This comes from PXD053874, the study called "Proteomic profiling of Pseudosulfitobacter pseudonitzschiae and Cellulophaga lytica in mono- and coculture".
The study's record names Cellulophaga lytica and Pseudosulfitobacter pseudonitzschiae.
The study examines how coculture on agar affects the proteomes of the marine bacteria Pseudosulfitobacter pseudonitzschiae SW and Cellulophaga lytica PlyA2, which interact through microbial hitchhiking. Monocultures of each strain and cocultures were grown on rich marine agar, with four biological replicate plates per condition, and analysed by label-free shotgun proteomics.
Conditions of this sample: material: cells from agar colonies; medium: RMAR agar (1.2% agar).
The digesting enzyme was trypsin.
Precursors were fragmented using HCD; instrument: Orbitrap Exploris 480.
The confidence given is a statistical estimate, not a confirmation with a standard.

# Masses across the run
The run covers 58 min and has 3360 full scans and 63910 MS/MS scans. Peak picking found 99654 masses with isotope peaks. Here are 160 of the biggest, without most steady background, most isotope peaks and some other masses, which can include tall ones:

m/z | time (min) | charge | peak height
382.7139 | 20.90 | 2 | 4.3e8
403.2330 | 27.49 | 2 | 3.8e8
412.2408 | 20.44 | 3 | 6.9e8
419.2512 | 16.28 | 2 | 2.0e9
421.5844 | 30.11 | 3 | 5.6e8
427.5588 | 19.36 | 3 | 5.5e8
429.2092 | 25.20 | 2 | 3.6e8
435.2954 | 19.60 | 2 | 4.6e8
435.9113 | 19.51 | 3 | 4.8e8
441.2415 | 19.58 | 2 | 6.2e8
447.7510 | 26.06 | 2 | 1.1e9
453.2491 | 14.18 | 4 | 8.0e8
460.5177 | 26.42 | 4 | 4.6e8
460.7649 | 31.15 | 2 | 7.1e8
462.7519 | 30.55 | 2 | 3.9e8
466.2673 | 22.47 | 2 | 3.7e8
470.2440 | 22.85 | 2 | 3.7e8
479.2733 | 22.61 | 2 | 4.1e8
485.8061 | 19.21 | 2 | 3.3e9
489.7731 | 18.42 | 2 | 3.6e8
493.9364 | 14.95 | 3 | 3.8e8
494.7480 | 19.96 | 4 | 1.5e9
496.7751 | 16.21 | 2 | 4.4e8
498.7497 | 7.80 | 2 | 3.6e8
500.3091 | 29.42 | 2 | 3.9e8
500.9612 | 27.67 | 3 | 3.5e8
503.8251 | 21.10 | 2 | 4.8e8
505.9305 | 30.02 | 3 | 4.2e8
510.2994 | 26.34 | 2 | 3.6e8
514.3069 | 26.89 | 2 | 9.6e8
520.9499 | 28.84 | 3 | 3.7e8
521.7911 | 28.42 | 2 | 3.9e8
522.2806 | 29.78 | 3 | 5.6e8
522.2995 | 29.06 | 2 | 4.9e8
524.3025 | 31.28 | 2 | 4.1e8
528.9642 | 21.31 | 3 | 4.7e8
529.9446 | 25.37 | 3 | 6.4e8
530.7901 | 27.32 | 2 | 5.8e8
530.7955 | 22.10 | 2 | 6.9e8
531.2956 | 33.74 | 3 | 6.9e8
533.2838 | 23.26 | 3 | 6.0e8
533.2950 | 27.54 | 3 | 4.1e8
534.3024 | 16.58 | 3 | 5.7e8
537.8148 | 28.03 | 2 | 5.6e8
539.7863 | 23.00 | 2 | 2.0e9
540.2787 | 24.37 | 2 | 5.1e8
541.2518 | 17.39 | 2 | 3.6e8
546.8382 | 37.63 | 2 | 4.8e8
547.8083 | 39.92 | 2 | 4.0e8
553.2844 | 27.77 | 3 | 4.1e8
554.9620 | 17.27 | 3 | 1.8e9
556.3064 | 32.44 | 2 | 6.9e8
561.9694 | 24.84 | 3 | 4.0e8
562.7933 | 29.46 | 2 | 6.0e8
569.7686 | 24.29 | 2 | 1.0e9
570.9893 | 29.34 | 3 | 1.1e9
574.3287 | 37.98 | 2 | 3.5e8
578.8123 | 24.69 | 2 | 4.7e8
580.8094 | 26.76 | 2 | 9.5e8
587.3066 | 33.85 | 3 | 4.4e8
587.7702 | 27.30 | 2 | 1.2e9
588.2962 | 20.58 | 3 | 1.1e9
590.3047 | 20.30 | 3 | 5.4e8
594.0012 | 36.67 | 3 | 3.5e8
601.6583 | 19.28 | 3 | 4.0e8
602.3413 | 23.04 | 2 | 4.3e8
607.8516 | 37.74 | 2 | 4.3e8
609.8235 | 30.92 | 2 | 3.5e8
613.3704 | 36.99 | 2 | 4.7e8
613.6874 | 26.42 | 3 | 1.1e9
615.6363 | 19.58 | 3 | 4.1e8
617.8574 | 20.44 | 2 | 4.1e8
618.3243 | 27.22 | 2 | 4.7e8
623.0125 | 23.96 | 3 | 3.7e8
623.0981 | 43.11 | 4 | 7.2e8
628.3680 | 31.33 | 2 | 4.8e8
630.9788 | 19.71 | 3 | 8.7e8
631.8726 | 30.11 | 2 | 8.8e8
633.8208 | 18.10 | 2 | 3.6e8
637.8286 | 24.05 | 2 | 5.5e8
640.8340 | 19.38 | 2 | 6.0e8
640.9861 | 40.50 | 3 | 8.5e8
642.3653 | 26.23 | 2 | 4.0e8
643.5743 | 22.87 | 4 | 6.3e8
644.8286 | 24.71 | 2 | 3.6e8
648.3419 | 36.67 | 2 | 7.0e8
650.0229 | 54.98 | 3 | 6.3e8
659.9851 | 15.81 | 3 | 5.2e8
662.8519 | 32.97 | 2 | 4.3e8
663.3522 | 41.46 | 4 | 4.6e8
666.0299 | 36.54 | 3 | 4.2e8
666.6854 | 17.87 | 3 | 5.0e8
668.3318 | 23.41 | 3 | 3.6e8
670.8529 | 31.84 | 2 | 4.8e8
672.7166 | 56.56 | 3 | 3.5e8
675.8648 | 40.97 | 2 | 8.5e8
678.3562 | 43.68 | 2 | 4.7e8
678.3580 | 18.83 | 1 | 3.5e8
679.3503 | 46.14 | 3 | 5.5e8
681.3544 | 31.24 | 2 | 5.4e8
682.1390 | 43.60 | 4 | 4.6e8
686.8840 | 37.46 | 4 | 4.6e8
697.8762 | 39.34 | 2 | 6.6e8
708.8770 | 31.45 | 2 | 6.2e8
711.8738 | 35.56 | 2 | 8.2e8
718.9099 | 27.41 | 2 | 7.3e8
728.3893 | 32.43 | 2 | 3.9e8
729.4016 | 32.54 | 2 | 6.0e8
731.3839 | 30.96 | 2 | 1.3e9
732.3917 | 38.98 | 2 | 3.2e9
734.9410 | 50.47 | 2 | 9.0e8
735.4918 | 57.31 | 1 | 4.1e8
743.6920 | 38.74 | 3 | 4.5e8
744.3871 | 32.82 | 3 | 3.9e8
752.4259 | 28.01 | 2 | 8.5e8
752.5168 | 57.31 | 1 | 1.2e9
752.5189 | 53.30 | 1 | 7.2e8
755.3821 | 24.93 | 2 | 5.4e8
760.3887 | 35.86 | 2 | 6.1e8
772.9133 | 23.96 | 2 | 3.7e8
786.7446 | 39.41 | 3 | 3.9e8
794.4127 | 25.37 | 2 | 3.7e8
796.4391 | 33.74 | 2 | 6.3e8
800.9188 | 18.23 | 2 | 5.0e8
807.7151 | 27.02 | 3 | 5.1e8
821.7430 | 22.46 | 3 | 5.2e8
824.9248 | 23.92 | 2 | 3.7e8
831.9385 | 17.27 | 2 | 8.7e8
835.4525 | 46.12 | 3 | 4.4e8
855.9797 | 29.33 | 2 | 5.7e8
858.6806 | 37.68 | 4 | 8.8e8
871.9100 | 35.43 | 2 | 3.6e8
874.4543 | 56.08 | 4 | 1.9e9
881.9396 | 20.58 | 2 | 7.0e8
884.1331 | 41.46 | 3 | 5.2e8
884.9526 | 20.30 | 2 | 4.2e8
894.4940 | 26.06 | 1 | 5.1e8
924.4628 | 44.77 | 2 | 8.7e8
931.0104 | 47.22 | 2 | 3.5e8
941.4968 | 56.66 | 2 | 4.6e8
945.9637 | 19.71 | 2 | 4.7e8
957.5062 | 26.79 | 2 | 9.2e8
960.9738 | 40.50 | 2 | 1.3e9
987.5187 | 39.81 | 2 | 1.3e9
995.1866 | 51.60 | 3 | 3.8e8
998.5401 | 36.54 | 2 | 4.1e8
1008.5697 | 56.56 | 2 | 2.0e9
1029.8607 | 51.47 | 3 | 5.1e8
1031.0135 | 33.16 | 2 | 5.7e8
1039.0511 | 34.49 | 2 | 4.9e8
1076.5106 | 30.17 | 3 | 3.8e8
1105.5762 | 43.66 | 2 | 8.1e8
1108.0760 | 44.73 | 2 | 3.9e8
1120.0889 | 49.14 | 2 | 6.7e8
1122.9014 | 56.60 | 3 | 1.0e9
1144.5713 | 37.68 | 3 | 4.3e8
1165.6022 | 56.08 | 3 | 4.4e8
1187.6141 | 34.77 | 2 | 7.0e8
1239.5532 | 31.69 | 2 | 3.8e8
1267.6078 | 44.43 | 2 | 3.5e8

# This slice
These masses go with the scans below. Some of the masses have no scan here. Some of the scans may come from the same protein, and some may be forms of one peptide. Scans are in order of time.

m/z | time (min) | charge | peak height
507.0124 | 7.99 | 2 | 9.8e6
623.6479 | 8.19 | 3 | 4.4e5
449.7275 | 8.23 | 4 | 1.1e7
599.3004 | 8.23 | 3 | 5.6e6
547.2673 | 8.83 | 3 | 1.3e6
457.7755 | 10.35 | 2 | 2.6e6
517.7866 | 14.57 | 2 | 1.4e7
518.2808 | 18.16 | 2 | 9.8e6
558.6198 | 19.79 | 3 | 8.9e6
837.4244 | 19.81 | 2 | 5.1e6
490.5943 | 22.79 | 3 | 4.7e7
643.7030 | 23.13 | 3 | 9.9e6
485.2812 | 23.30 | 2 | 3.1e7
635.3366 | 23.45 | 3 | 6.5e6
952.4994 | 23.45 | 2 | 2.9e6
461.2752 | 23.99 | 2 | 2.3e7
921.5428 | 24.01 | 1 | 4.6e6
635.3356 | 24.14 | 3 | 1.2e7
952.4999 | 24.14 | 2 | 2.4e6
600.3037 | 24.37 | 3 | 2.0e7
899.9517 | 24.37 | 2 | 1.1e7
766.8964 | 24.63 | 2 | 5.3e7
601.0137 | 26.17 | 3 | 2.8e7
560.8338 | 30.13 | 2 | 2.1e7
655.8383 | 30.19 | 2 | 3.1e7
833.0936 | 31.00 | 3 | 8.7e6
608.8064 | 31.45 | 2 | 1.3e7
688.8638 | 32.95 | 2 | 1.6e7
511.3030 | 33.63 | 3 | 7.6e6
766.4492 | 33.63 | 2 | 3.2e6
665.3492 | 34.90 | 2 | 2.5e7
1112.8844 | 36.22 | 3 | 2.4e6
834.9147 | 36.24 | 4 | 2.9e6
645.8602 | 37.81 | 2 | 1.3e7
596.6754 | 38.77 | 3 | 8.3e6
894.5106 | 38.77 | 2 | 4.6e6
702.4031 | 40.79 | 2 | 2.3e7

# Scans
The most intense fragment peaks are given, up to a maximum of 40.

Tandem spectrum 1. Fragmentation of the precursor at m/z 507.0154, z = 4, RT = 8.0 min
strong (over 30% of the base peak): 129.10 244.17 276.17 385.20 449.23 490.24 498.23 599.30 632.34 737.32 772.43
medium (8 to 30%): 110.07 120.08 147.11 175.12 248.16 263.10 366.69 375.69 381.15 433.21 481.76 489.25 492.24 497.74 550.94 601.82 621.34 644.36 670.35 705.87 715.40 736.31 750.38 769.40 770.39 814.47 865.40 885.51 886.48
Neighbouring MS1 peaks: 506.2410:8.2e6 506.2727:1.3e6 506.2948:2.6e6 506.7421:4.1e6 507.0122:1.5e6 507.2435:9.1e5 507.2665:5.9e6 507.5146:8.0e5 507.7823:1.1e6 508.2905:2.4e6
Assignment: TKGAQEAHEAVRPTDMKR (confidence 90%)
Protein: DNA topoisomerase 1 (topA, F0RCB6)
Explained peaks: y16^3 599.30 | y1 175.12 | imm(H) 110.07 | y13^2 770.39 | y11^2 670.35 | y10^2 601.82 | y12^2 705.87
Likely also present: KAVAPVAETK [z=2] - y1 147.11 | y2 248.16 | y6 644.36 | y7 715.40 | y8 814.47 | y9 885.51

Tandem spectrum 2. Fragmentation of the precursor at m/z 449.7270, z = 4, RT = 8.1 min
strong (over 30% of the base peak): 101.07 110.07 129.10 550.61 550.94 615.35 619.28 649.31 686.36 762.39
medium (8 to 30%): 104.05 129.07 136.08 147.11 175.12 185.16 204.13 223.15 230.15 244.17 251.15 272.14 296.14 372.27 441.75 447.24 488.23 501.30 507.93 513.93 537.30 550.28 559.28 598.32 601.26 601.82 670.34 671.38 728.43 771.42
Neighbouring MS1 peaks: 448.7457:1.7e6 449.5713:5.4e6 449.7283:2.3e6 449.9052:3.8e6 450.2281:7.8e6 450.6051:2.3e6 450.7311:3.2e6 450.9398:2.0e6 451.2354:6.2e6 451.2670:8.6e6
Assignment: GAQEAHEAVRPTDMKR (confidence 90%)
Protein: DNA topoisomerase 1 (topA, F0RCB6)
Explained peaks: imm(H) 110.07 | a2 101.07 | y10^2 601.82 | imm(M) 104.05 | y11^3 447.24 | y13^3 513.93 | b2 129.07 | y1 175.12 | y9^2 537.30
Likely also present: TKEEMINEKPK [z=3] - y1 147.11 | b2 230.15 | y2 244.17 | b4 488.23 | y4 501.30 | y5 615.35 | b5 619.28 | y6 728.43

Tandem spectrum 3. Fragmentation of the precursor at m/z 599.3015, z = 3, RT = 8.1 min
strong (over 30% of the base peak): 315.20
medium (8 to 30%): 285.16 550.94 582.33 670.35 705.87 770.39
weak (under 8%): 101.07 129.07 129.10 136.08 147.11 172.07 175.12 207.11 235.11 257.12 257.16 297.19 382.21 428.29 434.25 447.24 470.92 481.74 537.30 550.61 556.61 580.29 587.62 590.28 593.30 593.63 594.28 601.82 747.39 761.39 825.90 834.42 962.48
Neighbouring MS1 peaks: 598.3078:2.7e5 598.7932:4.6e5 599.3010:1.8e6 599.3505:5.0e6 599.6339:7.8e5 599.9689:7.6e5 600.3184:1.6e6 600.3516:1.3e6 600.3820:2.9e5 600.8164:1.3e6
The same neutral mass as scan 2, at another charge and at about the same time. The peaks in common include that scan's b2, y1, y9^2 and y10^2.
Assignment: GAQEAHEAVRPTDMKR (confidence 99%)
Protein: DNA topoisomerase 1 (topA, F0RCB6)
Explained peaks: y13^2 770.39 | y12^2 705.87 | y11^2 670.35 | a2 101.07 | y10^2 601.82 | precursor-17^3 593.63 | y14^2 834.42 | y14^3 556.61 | y14-17^2 825.90 | y9^2 537.30 | precursor-18^3 593.30 | y1 175.12 | y15^3 580.29 | b2 129.07 | y3 434.25 | y6 747.39 | b3 257.12 | y13-18^2 761.39

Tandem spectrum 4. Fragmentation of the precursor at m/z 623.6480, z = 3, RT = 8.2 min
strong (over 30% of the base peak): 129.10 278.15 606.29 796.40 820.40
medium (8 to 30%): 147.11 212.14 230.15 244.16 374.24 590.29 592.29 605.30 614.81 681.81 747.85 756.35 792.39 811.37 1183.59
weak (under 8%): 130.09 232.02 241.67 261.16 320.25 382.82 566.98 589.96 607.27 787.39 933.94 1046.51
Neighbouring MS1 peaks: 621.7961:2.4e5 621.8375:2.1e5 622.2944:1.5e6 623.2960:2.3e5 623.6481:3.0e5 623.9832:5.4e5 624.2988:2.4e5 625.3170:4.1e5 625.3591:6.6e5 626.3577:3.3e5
Assignment: TKGAQEAHEAVRPTDMK (confidence 90%)
Protein: DNA topoisomerase 1 (topA, F0RCB6)
Explained peaks: y1-18 129.10 | y15^2 820.40 | b15^2 796.40 | y2 278.15 | y1 147.11 | b2 230.15 | y16^3+i 590.29 | y10^2 592.29 | y13-17^2 747.85 | y10 1183.59 | b2-18 212.14 | y1-17 130.09 | b15-18^2 787.39 | y9 1046.51 | y16^3 589.96

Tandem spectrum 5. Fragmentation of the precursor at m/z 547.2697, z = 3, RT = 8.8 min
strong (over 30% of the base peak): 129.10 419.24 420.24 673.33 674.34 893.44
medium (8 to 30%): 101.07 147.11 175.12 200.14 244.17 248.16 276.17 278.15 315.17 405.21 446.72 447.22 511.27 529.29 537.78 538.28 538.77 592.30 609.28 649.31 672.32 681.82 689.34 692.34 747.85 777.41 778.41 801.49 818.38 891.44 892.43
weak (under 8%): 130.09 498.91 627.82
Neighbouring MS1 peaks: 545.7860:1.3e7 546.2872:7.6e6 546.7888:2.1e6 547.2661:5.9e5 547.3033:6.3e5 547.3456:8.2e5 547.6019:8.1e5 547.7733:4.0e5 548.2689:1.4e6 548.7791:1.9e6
Against scan 3, this peptide measures about 156.10 Da lighter. Moved by the same mass, divided by the ion's charge: scan 3's y3 to 278.15 (y2 here), y11^2 to 592.30 (y10^2 here), y12^2 to 627.82 (y11^2 here), y13^2 to 692.34 (y12^2 here).
Assignment: GAQEAHEAVRPTDMK (confidence 90%)
Protein: DNA topoisomerase 1 (topA, F0RCB6)
Explained peaks: y1-18 129.10 | y2 278.15 | b13^2 681.82 | y1 147.11 | a2 101.07 | y10^2 592.30 | y12^2 692.34 | y13-17^2 747.85 | y11^2 627.82 | y1-17 130.09

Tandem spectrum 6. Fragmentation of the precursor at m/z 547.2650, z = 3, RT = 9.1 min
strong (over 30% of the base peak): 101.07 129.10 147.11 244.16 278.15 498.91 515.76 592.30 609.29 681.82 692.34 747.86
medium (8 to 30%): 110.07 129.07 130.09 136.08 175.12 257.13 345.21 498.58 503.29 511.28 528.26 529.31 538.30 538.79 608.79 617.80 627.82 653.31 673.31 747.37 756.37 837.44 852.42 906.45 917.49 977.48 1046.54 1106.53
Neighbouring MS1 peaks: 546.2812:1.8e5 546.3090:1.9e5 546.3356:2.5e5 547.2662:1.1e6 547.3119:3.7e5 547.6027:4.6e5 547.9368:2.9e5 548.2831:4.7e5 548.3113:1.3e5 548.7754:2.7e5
Same precursor as scan 5 and at about the same time. Recurring here: that scan's b13^2, y1, y2, y10^2, y11^2 and y12^2.
Assignment: GAQEAHEAVRPTDMK (confidence 90%)
Protein: DNA topoisomerase 1 (topA, F0RCB6)
Explained peaks: b13^2 681.82 | y2 278.15 | y1-18 129.10 | a2 101.07 | y13-17^2 747.86 | y10^2 592.30 | y12^2 692.34 | y1 147.11 | b2 129.07 | y11^2 627.82 | y1-17 130.09 | y13^2 756.37 | b13-17^2 673.31 | b3 257.13 | y8 917.49 | y14^3 528.26 | imm(H) 110.07

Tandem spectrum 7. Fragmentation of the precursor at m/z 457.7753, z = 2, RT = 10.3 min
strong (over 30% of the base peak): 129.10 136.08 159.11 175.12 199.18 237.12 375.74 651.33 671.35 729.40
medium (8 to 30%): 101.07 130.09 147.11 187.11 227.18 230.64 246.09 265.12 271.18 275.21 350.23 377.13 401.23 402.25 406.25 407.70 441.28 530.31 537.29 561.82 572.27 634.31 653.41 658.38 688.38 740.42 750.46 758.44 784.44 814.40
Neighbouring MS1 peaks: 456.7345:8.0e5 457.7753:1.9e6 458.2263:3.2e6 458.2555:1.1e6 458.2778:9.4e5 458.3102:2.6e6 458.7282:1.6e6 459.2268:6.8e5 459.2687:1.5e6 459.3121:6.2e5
Assignment: LIVERER (confidence 65%)
Protein: DNA topoisomerase 1 (topA, F0RCB6), if the peptide is right
Explained peaks: y5-17 671.35 | a2 199.18 | y1 175.12 | y5 688.38 | y6^2 401.23 | b2 227.18 | y6-17 784.44

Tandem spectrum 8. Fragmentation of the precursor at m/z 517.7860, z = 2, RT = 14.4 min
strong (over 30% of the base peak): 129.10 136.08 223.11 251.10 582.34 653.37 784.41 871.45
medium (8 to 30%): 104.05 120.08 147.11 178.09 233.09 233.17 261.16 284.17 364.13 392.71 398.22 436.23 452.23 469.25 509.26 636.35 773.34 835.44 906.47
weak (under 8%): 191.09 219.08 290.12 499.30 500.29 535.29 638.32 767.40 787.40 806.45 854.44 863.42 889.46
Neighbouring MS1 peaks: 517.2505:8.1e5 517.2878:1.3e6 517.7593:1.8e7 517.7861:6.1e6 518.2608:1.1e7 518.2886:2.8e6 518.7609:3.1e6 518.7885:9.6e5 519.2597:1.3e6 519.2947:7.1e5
Assignment: KAAQDFLNK (confidence 99%)
Protein: DNA topoisomerase 1 (topA, F0RCB6)
Explained peaks: b8-17 871.45 | y1-18 129.10 | imm(F) 120.08 | y8 906.47 | b8-17^2 436.23 | y7 835.44 | y2 261.16 | y5 636.35 | y1 147.11 | precursor-17^2 509.26 | y8-17 889.46
Likely also present: YSMALANHK [z=2] - b2 251.10 | y2 284.17 | y3 398.22 | y4 469.25 | y5 582.34 | y6 653.37 | y7 784.41

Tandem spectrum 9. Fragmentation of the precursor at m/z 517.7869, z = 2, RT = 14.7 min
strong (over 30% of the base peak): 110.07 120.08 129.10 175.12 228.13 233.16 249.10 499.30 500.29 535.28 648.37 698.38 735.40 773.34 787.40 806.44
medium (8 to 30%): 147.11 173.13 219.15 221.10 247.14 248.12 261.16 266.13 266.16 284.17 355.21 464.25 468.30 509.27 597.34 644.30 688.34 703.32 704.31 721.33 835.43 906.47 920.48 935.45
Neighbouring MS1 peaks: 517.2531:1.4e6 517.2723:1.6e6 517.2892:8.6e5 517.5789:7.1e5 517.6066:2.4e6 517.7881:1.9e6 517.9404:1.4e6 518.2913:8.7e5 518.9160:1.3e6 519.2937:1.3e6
Assignment: LNASIATTSR at M+1 (confidence 90%); KAAQDFLNK (confidence 5%)
Protein: Phenylalanine--tRNA ligase beta subunit (pheT, F0R9Z1)
Explained peaks for the leading candidate: y8 806.44 | y5 535.28 | y7 735.40 | b2 228.13 | y6 648.37 | y1 175.12 | y4 464.25 | y9 920.48

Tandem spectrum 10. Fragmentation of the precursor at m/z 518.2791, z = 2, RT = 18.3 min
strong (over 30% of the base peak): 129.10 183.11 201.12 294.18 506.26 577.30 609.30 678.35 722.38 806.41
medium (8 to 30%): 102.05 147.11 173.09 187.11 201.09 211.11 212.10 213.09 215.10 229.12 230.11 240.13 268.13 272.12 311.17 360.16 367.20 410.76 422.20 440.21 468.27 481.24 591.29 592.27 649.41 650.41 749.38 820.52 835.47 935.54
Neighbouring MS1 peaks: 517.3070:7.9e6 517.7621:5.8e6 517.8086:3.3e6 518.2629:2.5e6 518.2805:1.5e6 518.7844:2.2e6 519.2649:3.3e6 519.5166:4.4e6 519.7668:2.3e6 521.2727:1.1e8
Assignment: EAIIQNYGK (confidence 99%)
Protein: DNA topoisomerase 1 (topA, F0RCB6)
Explained peaks: y6 722.38 | y1-18 129.10 | y5 609.30 | y5-17 592.27 | y1 147.11 | a2 173.09 | b2 201.09 | y4 481.24 | y7 835.47 | a1 102.05 | y2-17 187.11 | y3 367.20

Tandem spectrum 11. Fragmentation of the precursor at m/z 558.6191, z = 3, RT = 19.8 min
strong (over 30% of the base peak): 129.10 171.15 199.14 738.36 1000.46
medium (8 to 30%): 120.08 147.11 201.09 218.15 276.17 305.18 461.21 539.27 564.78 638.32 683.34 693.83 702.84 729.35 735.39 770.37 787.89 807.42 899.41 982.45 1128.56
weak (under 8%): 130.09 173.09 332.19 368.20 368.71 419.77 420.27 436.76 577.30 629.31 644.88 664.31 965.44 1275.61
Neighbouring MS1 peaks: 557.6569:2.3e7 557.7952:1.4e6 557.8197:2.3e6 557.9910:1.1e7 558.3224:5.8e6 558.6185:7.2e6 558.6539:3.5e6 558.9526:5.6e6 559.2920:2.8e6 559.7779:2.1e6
Assignment: VVAEFKTESGSSFSAK (confidence 99%)
Protein: DNA topoisomerase 1 (topA, F0RCB6)
Explained peaks: a2 171.15 | y14^2 738.36 | y10 1000.46 | y1-18 129.10 | b2 199.14 | y12^2 638.32 | internal-FK 276.17 | imm(F) 120.08 | y8 770.37 | y9 899.41 | y11^2 564.78 | y15^2 787.89 | internal-AE 201.09 | y1 147.11 | y11 1128.56 | y7 683.34 | y14-18^2 729.35 | y2 218.15 | y3 305.18 | y13-18^2 693.83 | y10-18 982.45 | y13^2 702.84 | y1-17 130.09 | y12-18^2 629.31 | internal-AE-28 173.09 | y12 1275.61

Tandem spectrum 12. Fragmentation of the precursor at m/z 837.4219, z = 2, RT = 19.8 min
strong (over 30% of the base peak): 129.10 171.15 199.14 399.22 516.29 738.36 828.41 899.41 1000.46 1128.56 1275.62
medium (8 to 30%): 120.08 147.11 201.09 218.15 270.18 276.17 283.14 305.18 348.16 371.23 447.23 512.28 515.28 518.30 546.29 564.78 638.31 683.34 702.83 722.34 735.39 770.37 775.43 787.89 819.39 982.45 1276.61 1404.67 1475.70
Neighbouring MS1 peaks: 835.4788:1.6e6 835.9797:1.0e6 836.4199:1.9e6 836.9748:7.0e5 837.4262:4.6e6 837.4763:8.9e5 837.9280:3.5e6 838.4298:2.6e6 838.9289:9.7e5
The same neutral mass as scan 11, in a different charge state and at about the same time. Recurring here: that scan's y10, y11, y11^2, y12, y12^2, y13^2, y14^2 and y15^2.
Assignment: VVAEFKTESGSSFSAK (confidence 99%)
Protein: DNA topoisomerase 1 (topA, F0RCB6)
Explained peaks: y10 1000.46 | y14^2 738.36 | y11 1128.56 | y12 1275.62 | b2 199.14 | precursor-18^2 828.41 | a2 171.15 | y1-18 129.10 | y9 899.41 | b4 399.22 | y8 770.37 | y14 1475.70 | y12^2 638.31 | y15^2 787.89 | b3 270.18 | internal-FK 276.17 | y1 147.11 | y13^2 702.83 | y3 305.18 | y2 218.15 | internal-VAEF 447.23 | y7 683.34 | y13 1404.67 | b7 775.43 | y10-18 982.45 | b5 546.29 | a5 518.30 | internal-AEF 348.16 | y11^2 564.78 | a4 371.23 | internal-AE 201.09 | imm(F) 120.08

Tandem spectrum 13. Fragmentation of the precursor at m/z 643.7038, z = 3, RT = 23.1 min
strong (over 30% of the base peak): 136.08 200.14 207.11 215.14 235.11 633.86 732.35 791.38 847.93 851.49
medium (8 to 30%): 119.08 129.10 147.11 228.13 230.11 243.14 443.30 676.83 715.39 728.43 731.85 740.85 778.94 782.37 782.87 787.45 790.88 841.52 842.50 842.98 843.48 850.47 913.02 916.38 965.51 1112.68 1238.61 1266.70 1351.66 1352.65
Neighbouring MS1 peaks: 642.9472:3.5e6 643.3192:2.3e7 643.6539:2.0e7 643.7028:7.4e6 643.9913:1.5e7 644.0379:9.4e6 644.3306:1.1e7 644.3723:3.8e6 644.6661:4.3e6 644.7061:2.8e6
Assignment: NIGANFSIANLDKKPAKK (confidence 90%)
Protein: DNA topoisomerase 1 (topA, F0RCB6)
Explained peaks: y16^2 851.49 | a2 200.14 | y1-18 129.10 | b2 228.13 | y4 443.30 | y14^2 787.45 | y1 147.11 | y16-17^2+i 843.48 | y10 1112.68 | y16-17^2 842.98 | y14-17^2 778.94

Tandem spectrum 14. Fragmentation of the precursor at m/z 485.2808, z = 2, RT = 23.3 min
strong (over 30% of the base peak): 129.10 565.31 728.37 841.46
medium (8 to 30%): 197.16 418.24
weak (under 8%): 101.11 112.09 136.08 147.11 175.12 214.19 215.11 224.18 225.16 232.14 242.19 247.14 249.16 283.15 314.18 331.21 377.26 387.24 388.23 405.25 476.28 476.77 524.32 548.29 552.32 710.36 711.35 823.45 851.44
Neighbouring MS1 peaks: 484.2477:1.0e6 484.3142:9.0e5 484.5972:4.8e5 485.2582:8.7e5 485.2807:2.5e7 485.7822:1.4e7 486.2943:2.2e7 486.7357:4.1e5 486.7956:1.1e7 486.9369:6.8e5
Assignment: KLYFSVGR (confidence 99%)
Protein: DNA topoisomerase 1 (topA, F0RCB6)
Explained peaks: y6 728.37 | y7 841.46 | y5 565.31 | y4 418.24 | precursor-17^2 476.77 | b2 242.19 | a1 101.11 | b2-18 224.18 | b2-17 225.16 | b3-18 387.24 | b3 405.25 | imm(Y) 136.08 | y1 175.12 | y2-17 215.11 | a2 214.19 | y3 331.21 | precursor-18^2 476.28 | y6-17 711.35 | a3 377.26 | y3-17 314.18 | y2 232.14 | y6-18 710.36 | y7-18 823.45 | a4 524.32 | imm(R-17) 112.09 | b4 552.32

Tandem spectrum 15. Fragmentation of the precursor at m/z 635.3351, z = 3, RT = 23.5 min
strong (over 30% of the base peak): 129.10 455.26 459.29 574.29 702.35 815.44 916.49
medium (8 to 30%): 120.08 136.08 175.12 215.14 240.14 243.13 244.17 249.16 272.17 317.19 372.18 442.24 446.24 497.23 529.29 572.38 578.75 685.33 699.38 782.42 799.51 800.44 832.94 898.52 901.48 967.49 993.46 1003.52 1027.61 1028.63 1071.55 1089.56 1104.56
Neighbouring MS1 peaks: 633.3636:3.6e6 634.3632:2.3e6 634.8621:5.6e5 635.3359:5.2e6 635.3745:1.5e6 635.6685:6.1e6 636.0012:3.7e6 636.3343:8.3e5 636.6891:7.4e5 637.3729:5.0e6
Assignment: KSPAAPFTTSTLQQEAAR (confidence 99%)
Protein: DNA topoisomerase 1 (topA, F0RCB6)
Explained peaks: y6 702.35 | y5 574.29 | y7 815.44 | b5 455.26 | y8 916.49 | y4 446.24 | y9 1003.52 | y6-17 685.33 | b7 699.38 | internal-TL 215.14 | y3 317.19 | y1 175.12 | b9-18^2 442.24 | b11-18 1071.55 | b8-18 782.42 | internal-PAA 240.14 | b9 901.48 | y10 1104.56 | imm(F) 120.08 | b11 1089.56

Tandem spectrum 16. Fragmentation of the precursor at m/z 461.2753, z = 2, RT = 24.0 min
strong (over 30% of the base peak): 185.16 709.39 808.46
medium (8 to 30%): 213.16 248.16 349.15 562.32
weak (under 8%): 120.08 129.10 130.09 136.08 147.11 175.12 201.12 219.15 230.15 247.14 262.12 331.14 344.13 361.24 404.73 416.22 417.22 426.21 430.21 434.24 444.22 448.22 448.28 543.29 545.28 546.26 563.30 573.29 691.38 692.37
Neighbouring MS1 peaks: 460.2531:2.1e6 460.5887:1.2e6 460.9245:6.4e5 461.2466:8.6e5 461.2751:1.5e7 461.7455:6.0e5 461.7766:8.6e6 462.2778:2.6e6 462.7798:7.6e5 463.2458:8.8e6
Assignment: IVFNSITK (confidence 99%)
Protein: DNA topoisomerase 1 (topA, F0RCB6)
Explained peaks: y6 709.39 | a2 185.16 | y7 808.46 | b2 213.16 | y5 562.32 | y2 248.16 | internal-FNS 349.15 | y4 448.28 | internal-FNS-18 331.14 | imm(F) 120.08 | internal-FN 262.12 | y6-18 691.38 | y6-17 692.37 | y3 361.24 | y1-18 129.10 | y1 147.11 | b5-18 543.29 | y2-18 230.15 | internal-SI 201.12 | internal-VF-28 219.15 | y7^2 404.73 | y1-17 130.09 | internal-VF 247.14

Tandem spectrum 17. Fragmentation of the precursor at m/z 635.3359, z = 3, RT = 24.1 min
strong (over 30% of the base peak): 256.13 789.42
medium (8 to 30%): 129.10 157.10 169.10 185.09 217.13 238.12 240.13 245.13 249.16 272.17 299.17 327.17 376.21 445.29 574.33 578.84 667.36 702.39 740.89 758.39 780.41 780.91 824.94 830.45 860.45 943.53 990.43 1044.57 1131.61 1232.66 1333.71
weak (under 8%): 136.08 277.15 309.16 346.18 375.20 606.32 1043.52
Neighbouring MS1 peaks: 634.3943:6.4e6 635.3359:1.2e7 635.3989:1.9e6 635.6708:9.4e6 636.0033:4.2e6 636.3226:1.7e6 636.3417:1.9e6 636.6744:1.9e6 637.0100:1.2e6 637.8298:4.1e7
Assignment: SPAAPFTTSTLQQEAARK (confidence 99%)
Protein: DNA topoisomerase 1 (topA, F0RCB6)
Explained peaks: y14^2 789.42 | b3 256.13 | b4 327.17 | b2 185.09 | a2 157.10 | y15^2 824.94 | y6 702.39 | y7 830.45 | b3-18 238.12 | y14-17^2 780.91 | internal-PF-28 217.13 | y16^2 860.45 | y12^2 667.36 | y10 1131.61 | a4 299.17 | y12 1333.71 | y13^2 740.89 | y5 574.33 | y14-18^2 780.41 | y1-18 129.10 | internal-PA 169.10 | y11 1232.66 | internal-PF 245.13 | y4 445.29 | y8 943.53 | internal-PAA 240.13 | internal-PFT 346.18 | y17^3 606.32 | b4-18 309.16

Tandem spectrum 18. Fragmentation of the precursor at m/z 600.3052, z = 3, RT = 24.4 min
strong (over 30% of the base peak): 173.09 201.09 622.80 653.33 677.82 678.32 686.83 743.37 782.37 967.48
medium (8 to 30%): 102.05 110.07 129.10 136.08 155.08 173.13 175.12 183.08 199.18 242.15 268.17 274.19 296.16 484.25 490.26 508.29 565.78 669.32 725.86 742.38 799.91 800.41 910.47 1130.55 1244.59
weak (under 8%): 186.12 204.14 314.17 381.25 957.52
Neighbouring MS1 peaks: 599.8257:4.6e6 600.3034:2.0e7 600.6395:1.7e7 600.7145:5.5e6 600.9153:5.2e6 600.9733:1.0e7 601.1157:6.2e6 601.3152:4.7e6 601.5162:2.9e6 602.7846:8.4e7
Relative to scan 10, the neutral mass is about 763.35 Da heavier. Shared peaks include scan 10's b2. Moved by the same mass: that scan's y1 to 910.47 (y7 here), y3 to 1130.55 (y9 here), y4 to 1244.59 (y10 here).
Assignment: EAIIQNYGKEYSEVR (confidence 99%)
Protein: DNA topoisomerase 1 (topA, F0RCB6)
Explained peaks: y11-17^2 678.32 | y12^2 743.37 | y11^2 686.83 | b2 201.09 | y11-18^2 677.82 | y10^2 622.80 | y8 967.48 | y6 782.37 | y5 653.33 | a2 173.09 | y13^2+i 800.41 | y2 274.19 | y13^2 799.91 | imm(Y) 136.08 | y4 490.26 | y10 1244.59 | y9^2 565.78 | y8^2 484.25 | y9 1130.55 | b2-18 183.08 | internal-IQ 242.15 | y1 175.12 | a1 102.05 | y7 910.47 | b3-18 296.16 | b3 314.17 | internal-GK 186.12

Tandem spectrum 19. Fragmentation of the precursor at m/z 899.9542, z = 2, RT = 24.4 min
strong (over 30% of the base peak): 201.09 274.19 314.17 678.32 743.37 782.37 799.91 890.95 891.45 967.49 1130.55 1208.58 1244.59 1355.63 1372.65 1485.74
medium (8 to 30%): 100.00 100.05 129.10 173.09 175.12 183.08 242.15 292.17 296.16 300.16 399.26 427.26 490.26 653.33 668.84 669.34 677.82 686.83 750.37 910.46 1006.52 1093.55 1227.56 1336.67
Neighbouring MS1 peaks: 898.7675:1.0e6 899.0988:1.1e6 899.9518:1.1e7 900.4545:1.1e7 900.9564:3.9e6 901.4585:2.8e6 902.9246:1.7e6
Same neutral mass as scan 18, in a different charge state and at about the same time. Shared peaks include scan 18's y6, y7, y8, y9, y10, y11^2, y12^2 and y13^2.
Assignment: EAIIQNYGKEYSEVR (confidence 99%)
Protein: DNA topoisomerase 1 (topA, F0RCB6)
Explained peaks: b3 314.17 | b2 201.09 | y10 1244.59 | y8 967.49 | precursor-17^2 891.45 | y11 1372.65 | y12^2 743.37 | y9 1130.55 | precursor-18^2 890.95 | y2 274.19 | y6 782.37 | y13^2 799.91 | y11-17 1355.63 | y11-17^2 678.32 | y12 1485.74 | y5 653.33 | y11^2 686.83 | y1 175.12 | b4 427.26 | y10-17 1227.56 | internal-IQ 242.15 | y4 490.26 | b3-18 296.16 | y7 910.46 | a2 173.09 | b2-18 183.08 | y11-18^2 677.82 | a4 399.26

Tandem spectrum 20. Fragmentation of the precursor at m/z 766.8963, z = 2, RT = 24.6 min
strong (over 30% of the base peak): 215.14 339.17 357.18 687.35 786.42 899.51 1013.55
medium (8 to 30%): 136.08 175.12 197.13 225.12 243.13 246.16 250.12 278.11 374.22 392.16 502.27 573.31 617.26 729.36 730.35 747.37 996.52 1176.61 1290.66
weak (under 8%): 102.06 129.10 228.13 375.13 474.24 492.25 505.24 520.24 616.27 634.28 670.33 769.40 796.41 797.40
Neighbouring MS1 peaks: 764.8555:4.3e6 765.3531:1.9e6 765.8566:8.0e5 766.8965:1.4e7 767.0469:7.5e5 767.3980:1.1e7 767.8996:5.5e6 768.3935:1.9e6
Assignment: EINYNLVNAQQAR (confidence 99%)
Protein: DNA topoisomerase 1 (topA, F0RCB6)
Explained peaks: y6 687.35 | y7 786.42 | y9 1013.55 | y8 899.51 | b3-18 339.17 | a2 215.14 | b3 357.18 | y10 1176.61 | y5 573.31 | y11 1290.66 | internal-NY 278.11 | internal-NY-28 250.12 | b6-18 729.36 | b2-18 225.12 | internal-NYN 392.16 | imm(Y) 136.08 | y4 502.27 | b2 243.13 | y3 374.22 | y9-17 996.52 | b5-17 617.26 | y1 175.12 | b6 747.37 | y2 246.16 | internal-INYN 505.24 | y6-17 670.33 | y7-17 769.40 | b4 520.24 | internal-IN 228.13 | a1 102.06 | b5 634.28 | b5-18 616.27 | a4 492.25

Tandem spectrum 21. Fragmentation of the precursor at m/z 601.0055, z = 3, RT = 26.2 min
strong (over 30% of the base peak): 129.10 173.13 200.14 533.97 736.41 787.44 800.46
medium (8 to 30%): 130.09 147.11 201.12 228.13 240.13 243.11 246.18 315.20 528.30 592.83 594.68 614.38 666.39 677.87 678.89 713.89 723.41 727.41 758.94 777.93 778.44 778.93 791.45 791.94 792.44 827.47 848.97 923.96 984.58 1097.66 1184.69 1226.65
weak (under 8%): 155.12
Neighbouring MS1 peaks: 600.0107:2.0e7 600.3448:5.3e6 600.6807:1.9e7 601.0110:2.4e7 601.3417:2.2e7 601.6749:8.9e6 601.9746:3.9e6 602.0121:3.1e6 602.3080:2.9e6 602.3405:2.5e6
Relative to scan 13, this peptide measures about 128.09 Da lighter. Shared peaks include scan 13's b2 and y1. Moved by the same mass, divided by the ion's charge: scan 13's y4 to 315.20 (y3 here), y10 to 984.58 (y9 here), y14^2 to 723.41 (y13^2 here), y16^2 to 787.44 (y15^2 here).
Assignment: NIGANFSIANLDKKPAK (confidence 98%)
Protein: DNA topoisomerase 1 (topA, F0RCB6)
Explained peaks: y1-18 129.10 | y15^2 787.44 | a2 200.14 | y9 984.58 | y1 147.11 | y3 315.20 | b2 228.13 | y15-17^2 778.93 | y1-17 130.09 | y11 1184.69 | y15-18^2 778.44 | y10 1097.66 | y2-17 201.12 | y13^2 723.41 | b15^2 792.44 | y12^2 666.39 | internal-GAN 243.11 | y14^2 758.94

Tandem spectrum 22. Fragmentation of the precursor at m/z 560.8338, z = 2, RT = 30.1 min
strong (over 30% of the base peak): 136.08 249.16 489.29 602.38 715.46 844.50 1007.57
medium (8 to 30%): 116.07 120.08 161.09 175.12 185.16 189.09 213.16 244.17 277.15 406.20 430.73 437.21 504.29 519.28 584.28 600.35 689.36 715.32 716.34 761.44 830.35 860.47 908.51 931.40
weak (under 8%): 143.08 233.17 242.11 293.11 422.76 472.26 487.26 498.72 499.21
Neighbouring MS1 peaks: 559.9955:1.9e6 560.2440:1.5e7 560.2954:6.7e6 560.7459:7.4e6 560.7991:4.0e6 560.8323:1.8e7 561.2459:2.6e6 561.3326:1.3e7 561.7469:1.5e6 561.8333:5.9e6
Assignment: LYELIWKR (confidence 90%)
Protein: DNA topoisomerase 1 (topA, F0RCB6)
Explained peaks: y6 844.50 | a2 249.16 | y5 715.46 | y4 602.38 | imm(Y) 136.08 | y7 1007.57 | y3 489.29 | b2 277.15 | y7^2 504.29 | y1 175.12 | b3 406.20 | b4 519.28 | y6^2 422.76 | internal-YE 293.11
Likely also present: STTDMFFDR [z=2] - b2 189.09 | y3 437.21 | y4 584.28 | y5 715.32 | y6 830.35 | y7 931.40

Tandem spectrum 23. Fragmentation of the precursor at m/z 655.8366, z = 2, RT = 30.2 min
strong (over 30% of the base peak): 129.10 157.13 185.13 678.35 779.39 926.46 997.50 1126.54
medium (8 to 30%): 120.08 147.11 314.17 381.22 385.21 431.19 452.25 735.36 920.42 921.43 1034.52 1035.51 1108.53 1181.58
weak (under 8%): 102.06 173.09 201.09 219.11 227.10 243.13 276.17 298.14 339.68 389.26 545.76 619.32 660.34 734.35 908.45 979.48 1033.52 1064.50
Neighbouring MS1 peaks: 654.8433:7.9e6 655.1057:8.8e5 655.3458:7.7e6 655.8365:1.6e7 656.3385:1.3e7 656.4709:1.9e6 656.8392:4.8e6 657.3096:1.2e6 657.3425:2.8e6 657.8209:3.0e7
Assignment: AIEAFTPEASFK (confidence 99%)
Protein: DNA topoisomerase 1 (topA, F0RCB6)
Explained peaks: a2 157.13 | y6 678.35 | b2 185.13 | y10 1126.54 | y7 779.39 | y8 926.46 | y1-18 129.10 | y9 997.50 | b3 314.17 | imm(F) 120.08 | y4 452.25 | y10-18 1108.53 | y1 147.11 | y3 381.22 | b4 385.21 | internal-EA 201.09 | y8-18 908.45 | internal-PEA 298.14 | y2-18 276.17 | y6^2 339.68 | internal-AF 219.11 | y6-18 660.34 | y9-18 979.48 | internal-EA-28 173.09 | imm(E) 102.06 | internal-PE 227.10 | internal-IE 243.13

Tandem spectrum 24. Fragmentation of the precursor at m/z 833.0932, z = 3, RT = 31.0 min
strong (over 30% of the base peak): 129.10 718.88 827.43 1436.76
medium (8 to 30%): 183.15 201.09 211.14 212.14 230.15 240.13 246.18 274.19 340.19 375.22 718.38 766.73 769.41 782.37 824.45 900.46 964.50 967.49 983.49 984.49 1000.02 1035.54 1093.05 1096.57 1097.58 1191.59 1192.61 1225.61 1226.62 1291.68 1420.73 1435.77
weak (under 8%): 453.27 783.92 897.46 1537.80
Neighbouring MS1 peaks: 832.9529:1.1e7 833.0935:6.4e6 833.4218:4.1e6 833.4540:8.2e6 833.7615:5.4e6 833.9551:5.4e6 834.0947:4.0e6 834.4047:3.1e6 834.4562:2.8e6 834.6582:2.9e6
Against scan 19, the neutral mass is about 698.36 Da heavier. The peaks in common include scan 19's b2, y2, y6 and y8.
Assignment: EALDAAKEAIIQNYGKEYSEVR (confidence 60%)
Protein: DNA topoisomerase 1 (topA, F0RCB6), if the peptide is right
Explained peaks: precursor-17^3 827.43 | y8 967.49 | b2 201.09 | y6 782.37 | y2 274.19
Likely also present: KTPLELSYMQVEKV [z=2] - b2 230.15 | y2 246.18 | y3 375.22 | y8 983.49 | y9 1096.57 | y10 1225.61

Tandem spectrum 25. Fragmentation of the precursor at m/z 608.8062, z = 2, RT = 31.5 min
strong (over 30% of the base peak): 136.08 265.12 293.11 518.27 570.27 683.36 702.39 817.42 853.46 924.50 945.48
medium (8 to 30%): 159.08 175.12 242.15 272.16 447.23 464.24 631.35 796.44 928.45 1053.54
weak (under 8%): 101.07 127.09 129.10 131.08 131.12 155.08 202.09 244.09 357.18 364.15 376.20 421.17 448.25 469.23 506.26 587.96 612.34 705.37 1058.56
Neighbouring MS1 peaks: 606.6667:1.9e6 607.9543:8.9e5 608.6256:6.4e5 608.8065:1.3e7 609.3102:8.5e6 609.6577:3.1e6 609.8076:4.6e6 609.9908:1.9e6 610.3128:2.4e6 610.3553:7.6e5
Assignment: YEAGLITYMR (confidence 99%)
Protein: DNA topoisomerase 1 (topA, F0RCB6)
Explained peaks: y8 924.50 | imm(Y) 136.08 | a2 265.12 | y7 853.46 | b2 293.11 | y5 683.36 | y9-18^2 518.27 | y4 570.27 | y9 1053.54 | internal-AGL 242.15 | y6 796.44 | y1 175.12 | y3 469.23 | b3 364.15 | b4 421.17

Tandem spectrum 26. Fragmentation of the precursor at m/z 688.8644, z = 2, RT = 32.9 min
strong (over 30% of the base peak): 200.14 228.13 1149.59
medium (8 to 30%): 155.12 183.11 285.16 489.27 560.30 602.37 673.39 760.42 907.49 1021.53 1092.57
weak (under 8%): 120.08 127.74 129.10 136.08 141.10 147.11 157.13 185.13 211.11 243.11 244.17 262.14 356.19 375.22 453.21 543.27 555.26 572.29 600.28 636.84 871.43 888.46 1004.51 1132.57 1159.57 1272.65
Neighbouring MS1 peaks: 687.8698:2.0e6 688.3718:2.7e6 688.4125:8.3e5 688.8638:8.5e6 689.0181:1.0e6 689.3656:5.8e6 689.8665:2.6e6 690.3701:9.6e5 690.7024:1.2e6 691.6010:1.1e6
Compared with scan 21, this peptide measures about 424.28 Da lighter. Shared peaks include scan 21's b2 and y1. Moved by the same mass: scan 21's y9 to 560.30 (y5 here), y10 to 673.39 (y6 here), y11 to 760.42 (y7 here).
Assignment: NIGANFSIANLDK (confidence 99%)
Protein: DNA topoisomerase 1 (topA, F0RCB6)
Explained peaks: a2 200.14 | y11 1149.59 | b2 228.13 | y7 760.42 | y5 560.30 | y9 1021.53 | y8 907.49 | b3 285.16 | y4 489.27 | y6 673.39 | y10 1092.57 | y11-17 1132.57 | y2 262.14 | y1-18 129.10 | y3 375.22 | internal-IA-28 157.13 | b4 356.19 | b9 888.46 | internal-IA 185.13 | imm(F) 120.08 | y1 147.11 | y9-17 1004.51 | y5-17 543.27 | b5-17 453.21 | b2-17 211.11 | internal-GAN 243.11 | b6-17 600.28 | b9-17 871.43

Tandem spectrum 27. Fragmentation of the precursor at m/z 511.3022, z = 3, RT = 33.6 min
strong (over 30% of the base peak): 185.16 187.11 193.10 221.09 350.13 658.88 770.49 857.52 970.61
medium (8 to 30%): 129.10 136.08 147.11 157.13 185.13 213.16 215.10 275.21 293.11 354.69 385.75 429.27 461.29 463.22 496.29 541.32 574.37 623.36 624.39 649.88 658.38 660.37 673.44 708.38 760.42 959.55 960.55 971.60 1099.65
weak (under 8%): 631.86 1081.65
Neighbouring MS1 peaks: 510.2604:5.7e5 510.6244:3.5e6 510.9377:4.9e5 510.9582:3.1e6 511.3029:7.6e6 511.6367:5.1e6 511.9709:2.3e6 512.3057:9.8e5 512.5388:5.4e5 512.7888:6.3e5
Assignment: LVGYELSPVLWKK (confidence 99%)
Protein: DNA topoisomerase 1 (topA, F0RCB6)
Explained peaks: a2 185.16 | y6 770.49 | internal-GY-28 193.10 | y7 857.52 | internal-GY 221.09 | internal-GYE 350.13 | y8 970.61 | y1-18 129.10 | y4 574.37 | y11^2 660.37 | imm(Y) 136.08 | y3 461.29 | y9 1099.65 | b2 213.16 | y2 275.21 | y6^2 385.75 | y9-18^2 541.32 | y1 147.11 | y7^2 429.27 | internal-YE 293.11 | internal-PVLW 496.29 | internal-GYEL 463.22 | internal-PVLWK 624.39 | y5 673.44 | y9-18 1081.65 | y10^2 631.86

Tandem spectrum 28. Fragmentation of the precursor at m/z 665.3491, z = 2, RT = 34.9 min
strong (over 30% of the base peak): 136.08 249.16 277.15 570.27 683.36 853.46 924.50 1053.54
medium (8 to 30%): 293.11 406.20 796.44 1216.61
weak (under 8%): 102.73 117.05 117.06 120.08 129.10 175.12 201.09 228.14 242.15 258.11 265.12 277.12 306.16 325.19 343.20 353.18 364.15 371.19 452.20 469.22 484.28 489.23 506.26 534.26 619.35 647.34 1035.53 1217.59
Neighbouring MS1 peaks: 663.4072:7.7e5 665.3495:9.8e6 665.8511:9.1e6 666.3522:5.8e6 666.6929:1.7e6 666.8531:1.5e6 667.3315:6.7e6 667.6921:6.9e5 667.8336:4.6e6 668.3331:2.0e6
Relative to scan 25, the neutral mass is about 113.09 Da heavier. Shared peaks include scan 25's y1, y3, y4, y5, y6, y7, y8 and y9. Shifted by that mass: that scan's b2 to 406.20 (b3 here), b4 to 534.26 (b5 here).
Assignment: LYEAGLITYMR (confidence 99%)
Protein: DNA topoisomerase 1 (topA, F0RCB6)
Explained peaks: y9 1053.54 | a2 249.16 | y8 924.50 | y7 853.46 | imm(Y) 136.08 | y5 683.36 | b2 277.15 | y4 570.27 | y10 1216.61 | b3 406.20 | y6 796.44 | internal-YE 293.11 | y9-18 1035.53 | y3 469.22 | y1 175.12 | internal-YEA 364.15 | internal-TY 265.12 | a5 506.26 | b6 647.34 | y2 306.16 | b5 534.26 | internal-EAGL 371.19 | internal-AGL 242.15 | a6 619.35 | y3-17 452.20 | internal-EA 201.09 | internal-EAG 258.11

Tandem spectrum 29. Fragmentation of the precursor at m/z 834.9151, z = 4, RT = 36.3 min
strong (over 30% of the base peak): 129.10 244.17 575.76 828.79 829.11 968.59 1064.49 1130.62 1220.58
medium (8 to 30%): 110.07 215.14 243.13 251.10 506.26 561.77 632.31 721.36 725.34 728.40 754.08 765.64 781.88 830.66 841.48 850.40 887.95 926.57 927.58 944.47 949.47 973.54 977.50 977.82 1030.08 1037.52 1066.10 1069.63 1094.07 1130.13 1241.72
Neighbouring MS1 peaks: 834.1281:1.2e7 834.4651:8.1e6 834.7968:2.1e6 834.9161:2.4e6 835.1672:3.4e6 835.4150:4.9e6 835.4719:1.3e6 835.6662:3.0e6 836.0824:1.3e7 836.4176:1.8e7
Assignment: DYKVESSFGHIADLPSKELGVDVENDFTPK (confidence 90%)
Protein: DNA topoisomerase 1 (topA, F0RCB6)
Explained peaks: y1-18 129.10 | y2 244.17 | b10^2 575.76 | y11 1220.58 | y9 1064.49 | y19^2 1037.52 | y8 949.47 | a2 251.10 | b13^2 725.34 | y7 850.40 | b11^2 632.31 | b4 506.26 | b14^2 781.88 | y16^2 887.95 | y20^2 1094.07 | y6 721.36 | imm(H) 110.07 | precursor-17^4 830.66 | y27^3 977.50

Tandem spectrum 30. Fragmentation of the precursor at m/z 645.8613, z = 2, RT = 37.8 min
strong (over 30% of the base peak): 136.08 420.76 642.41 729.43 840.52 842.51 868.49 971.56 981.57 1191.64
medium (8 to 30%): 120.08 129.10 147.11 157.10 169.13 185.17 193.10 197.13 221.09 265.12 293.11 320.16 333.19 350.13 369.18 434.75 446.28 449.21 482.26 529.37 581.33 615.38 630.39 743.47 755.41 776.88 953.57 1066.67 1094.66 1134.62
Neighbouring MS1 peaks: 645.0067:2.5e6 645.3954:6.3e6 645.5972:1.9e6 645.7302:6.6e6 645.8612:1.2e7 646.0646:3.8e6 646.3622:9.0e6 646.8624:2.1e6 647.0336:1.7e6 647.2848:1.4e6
Compared with scan 27, this peptide measures about 241.18 Da lighter. Recurring here: that scan's y1. Moved by the same mass: that scan's y4 to 333.19 (y2 here), y8 to 729.43 (y6 here).
Assignment: VGYELSPVLWK (confidence 99%)
Protein: DNA topoisomerase 1 (topA, F0RCB6)
Explained peaks: imm(Y) 136.08 | y7 842.51 | y6 729.43 | y8 971.56 | y10 1191.64 | y2 333.19 | y3 446.28 | internal-YE 293.11 | internal-PV-28 169.13 | a2 129.10 | y1 147.11 | internal-GY-28 193.10 | internal-GYE 350.13 | internal-YE-28 265.12 | b4 449.21 | internal-PV 197.13 | b2 157.10 | internal-GY 221.09 | y9 1134.62 | b3 320.16

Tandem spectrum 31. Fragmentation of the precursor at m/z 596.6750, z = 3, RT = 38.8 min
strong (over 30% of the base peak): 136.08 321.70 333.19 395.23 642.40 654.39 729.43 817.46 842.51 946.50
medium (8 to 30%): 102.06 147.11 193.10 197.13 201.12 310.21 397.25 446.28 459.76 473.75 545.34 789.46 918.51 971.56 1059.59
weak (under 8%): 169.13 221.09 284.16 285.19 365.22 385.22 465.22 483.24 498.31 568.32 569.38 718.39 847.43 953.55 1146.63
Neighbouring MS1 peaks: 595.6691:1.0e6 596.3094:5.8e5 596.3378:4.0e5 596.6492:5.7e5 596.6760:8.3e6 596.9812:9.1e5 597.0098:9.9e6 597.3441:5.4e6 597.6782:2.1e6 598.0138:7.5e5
Compared with scan 30, the neutral mass is about 497.30 Da heavier. The peaks in common include scan 30's y1, y2, y3, y6, y7 and y8. Shifted by that mass: scan 30's b2 to 654.39 (b6 here), b3 to 817.46 (b7 here), b4 to 946.50 (b8 here).
Assignment: LDRLVGYELSPVLWK (confidence 99%)
Protein: DNA topoisomerase 1 (topA, F0RCB6)
Explained peaks: b8 946.50 | y5 642.40 | y6 729.43 | b7 817.46 | b6 654.39 | imm(Y) 136.08 | y7 842.51 | y5^2 321.70 | y2 333.19 | y3 446.28 | imm(E) 102.06 | a7 789.46 | internal-PVL 310.21 | a8 918.51 | internal-LSPV 397.25 | internal-GY-28 193.10 | internal-PV 197.13 | b9 1059.59 | y8 971.56 | y4 545.34 | y1 147.11 | a2 201.12 | b8^2 473.75 | internal-SPV 284.16 | internal-PV-28 169.13 | b3 385.22 | y8-18 953.55 | internal-GY 221.09 | y6^2 365.22 | b4 498.31 | b10 1146.63

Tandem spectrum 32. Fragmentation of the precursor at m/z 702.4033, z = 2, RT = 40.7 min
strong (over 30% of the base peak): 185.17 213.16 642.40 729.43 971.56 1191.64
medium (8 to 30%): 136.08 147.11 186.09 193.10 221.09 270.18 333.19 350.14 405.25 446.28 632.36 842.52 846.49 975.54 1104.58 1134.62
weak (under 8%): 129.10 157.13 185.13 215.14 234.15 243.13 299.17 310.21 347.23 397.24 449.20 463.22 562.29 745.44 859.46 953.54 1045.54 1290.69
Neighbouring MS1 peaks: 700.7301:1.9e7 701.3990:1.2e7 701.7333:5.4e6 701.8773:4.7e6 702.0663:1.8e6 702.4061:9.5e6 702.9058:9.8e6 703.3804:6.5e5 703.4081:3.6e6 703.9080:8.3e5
Relative to scan 30, this peptide measures about 113.08 Da heavier. Shared peaks include scan 30's y1, y2, y3, y6, y7, y8, y9 and y10. Shifted by that mass: that scan's b2 to 270.18 (b3 here), b4 to 562.29 (b5 here).
Assignment: LVGYELSPVLWK (confidence 99%)
Protein: DNA topoisomerase 1 (topA, F0RCB6)
Explained peaks: y10 1191.64 | a2 185.17 | y8 971.56 | y5 642.40 | b2 213.16 | y6 729.43 | y7 842.52 | y2 333.19 | y3 446.28 | b3 270.18 | internal-GY-28 193.10 | imm(Y) 136.08 | y9 1134.62 | internal-GYE 350.14 | internal-GY 221.09 | y1 147.11 | internal-EL 243.13 | b8 859.46 | y1-18 129.10 | internal-GYEL 463.22 | internal-LSPV 397.24 | y8-18 953.54 | internal-VGYE 449.20 | b5 562.29 | internal-EL-28 215.14 | internal-PVL 310.21
Likely also present: ANIEETLGEVLSK [z=2] - b2 186.09 | y2 234.15 | b3 299.17 | y3 347.23 | y6 632.36 | y7 745.44 | y8 846.49 | y9 975.54 | y10 1104.58

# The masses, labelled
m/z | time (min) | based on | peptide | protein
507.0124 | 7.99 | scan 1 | TKGAQEAHEAVRPTDMKR | topA
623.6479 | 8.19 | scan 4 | TKGAQEAHEAVRPTDMK | topA
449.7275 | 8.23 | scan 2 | GAQEAHEAVRPTDMKR | topA
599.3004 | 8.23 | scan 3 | GAQEAHEAVRPTDMKR | topA
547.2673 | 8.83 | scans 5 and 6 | GAQEAHEAVRPTDMK | topA
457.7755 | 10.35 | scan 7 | LIVERER (uncertain) | topA, if the peptide is right
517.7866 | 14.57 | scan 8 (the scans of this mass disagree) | KAAQDFLNK | topA
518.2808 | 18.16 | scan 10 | EAIIQNYGK | topA
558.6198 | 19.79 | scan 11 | VVAEFKTESGSSFSAK | topA
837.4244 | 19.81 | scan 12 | VVAEFKTESGSSFSAK | topA
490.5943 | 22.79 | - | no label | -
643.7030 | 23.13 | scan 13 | NIGANFSIANLDKKPAKK | topA
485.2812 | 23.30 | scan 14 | KLYFSVGR | topA
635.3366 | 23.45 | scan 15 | KSPAAPFTTSTLQQEAAR | topA
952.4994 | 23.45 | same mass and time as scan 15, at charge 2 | KSPAAPFTTSTLQQEAAR | topA
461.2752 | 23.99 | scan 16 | IVFNSITK | topA
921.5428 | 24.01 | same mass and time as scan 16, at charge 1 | IVFNSITK | topA
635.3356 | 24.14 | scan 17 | SPAAPFTTSTLQQEAARK | topA
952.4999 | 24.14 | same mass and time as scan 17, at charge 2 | SPAAPFTTSTLQQEAARK | topA
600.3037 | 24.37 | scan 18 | EAIIQNYGKEYSEVR | topA
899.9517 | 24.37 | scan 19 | EAIIQNYGKEYSEVR | topA
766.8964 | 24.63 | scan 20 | EINYNLVNAQQAR | topA
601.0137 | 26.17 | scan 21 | NIGANFSIANLDKKPAK | topA
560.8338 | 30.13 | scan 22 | LYELIWKR | topA
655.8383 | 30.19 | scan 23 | AIEAFTPEASFK | topA
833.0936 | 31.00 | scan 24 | EALDAAKEAIIQNYGKEYSEVR (uncertain) | topA, if the peptide is right
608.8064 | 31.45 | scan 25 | YEAGLITYMR | topA
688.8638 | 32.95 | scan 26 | NIGANFSIANLDK | topA
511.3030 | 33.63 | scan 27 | LVGYELSPVLWKK | topA
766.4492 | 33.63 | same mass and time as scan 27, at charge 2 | LVGYELSPVLWKK | topA
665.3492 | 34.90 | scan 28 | LYEAGLITYMR | topA
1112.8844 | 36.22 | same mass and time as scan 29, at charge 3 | DYKVESSFGHIADLPSKELGVDVENDFTPK | topA
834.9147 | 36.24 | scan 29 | DYKVESSFGHIADLPSKELGVDVENDFTPK | topA
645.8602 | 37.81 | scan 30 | VGYELSPVLWK | topA
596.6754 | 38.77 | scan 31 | LDRLVGYELSPVLWK | topA
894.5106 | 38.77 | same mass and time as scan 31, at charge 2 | LDRLVGYELSPVLWK | topA
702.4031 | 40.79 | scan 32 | LVGYELSPVLWK | topA

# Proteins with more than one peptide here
- Scans 1, 2, 3, 4, 5, 6, 8, 10, 11, 12, 13, 14, 15, 16, 17, 18, 19, 20, 21, 22, 23, 25, 26, 27, 28, 29, 30, 31 and 32: 25 peptides of DNA topoisomerase 1 (topA, F0RCB6). These scans cover residues 24-53, 108-115, 127-139, 142-157, 181-208, 217-268, 276-286, 302-316, 322-339 and 351-358 of its 836 residues. Scans 7 and 24 may belong here too.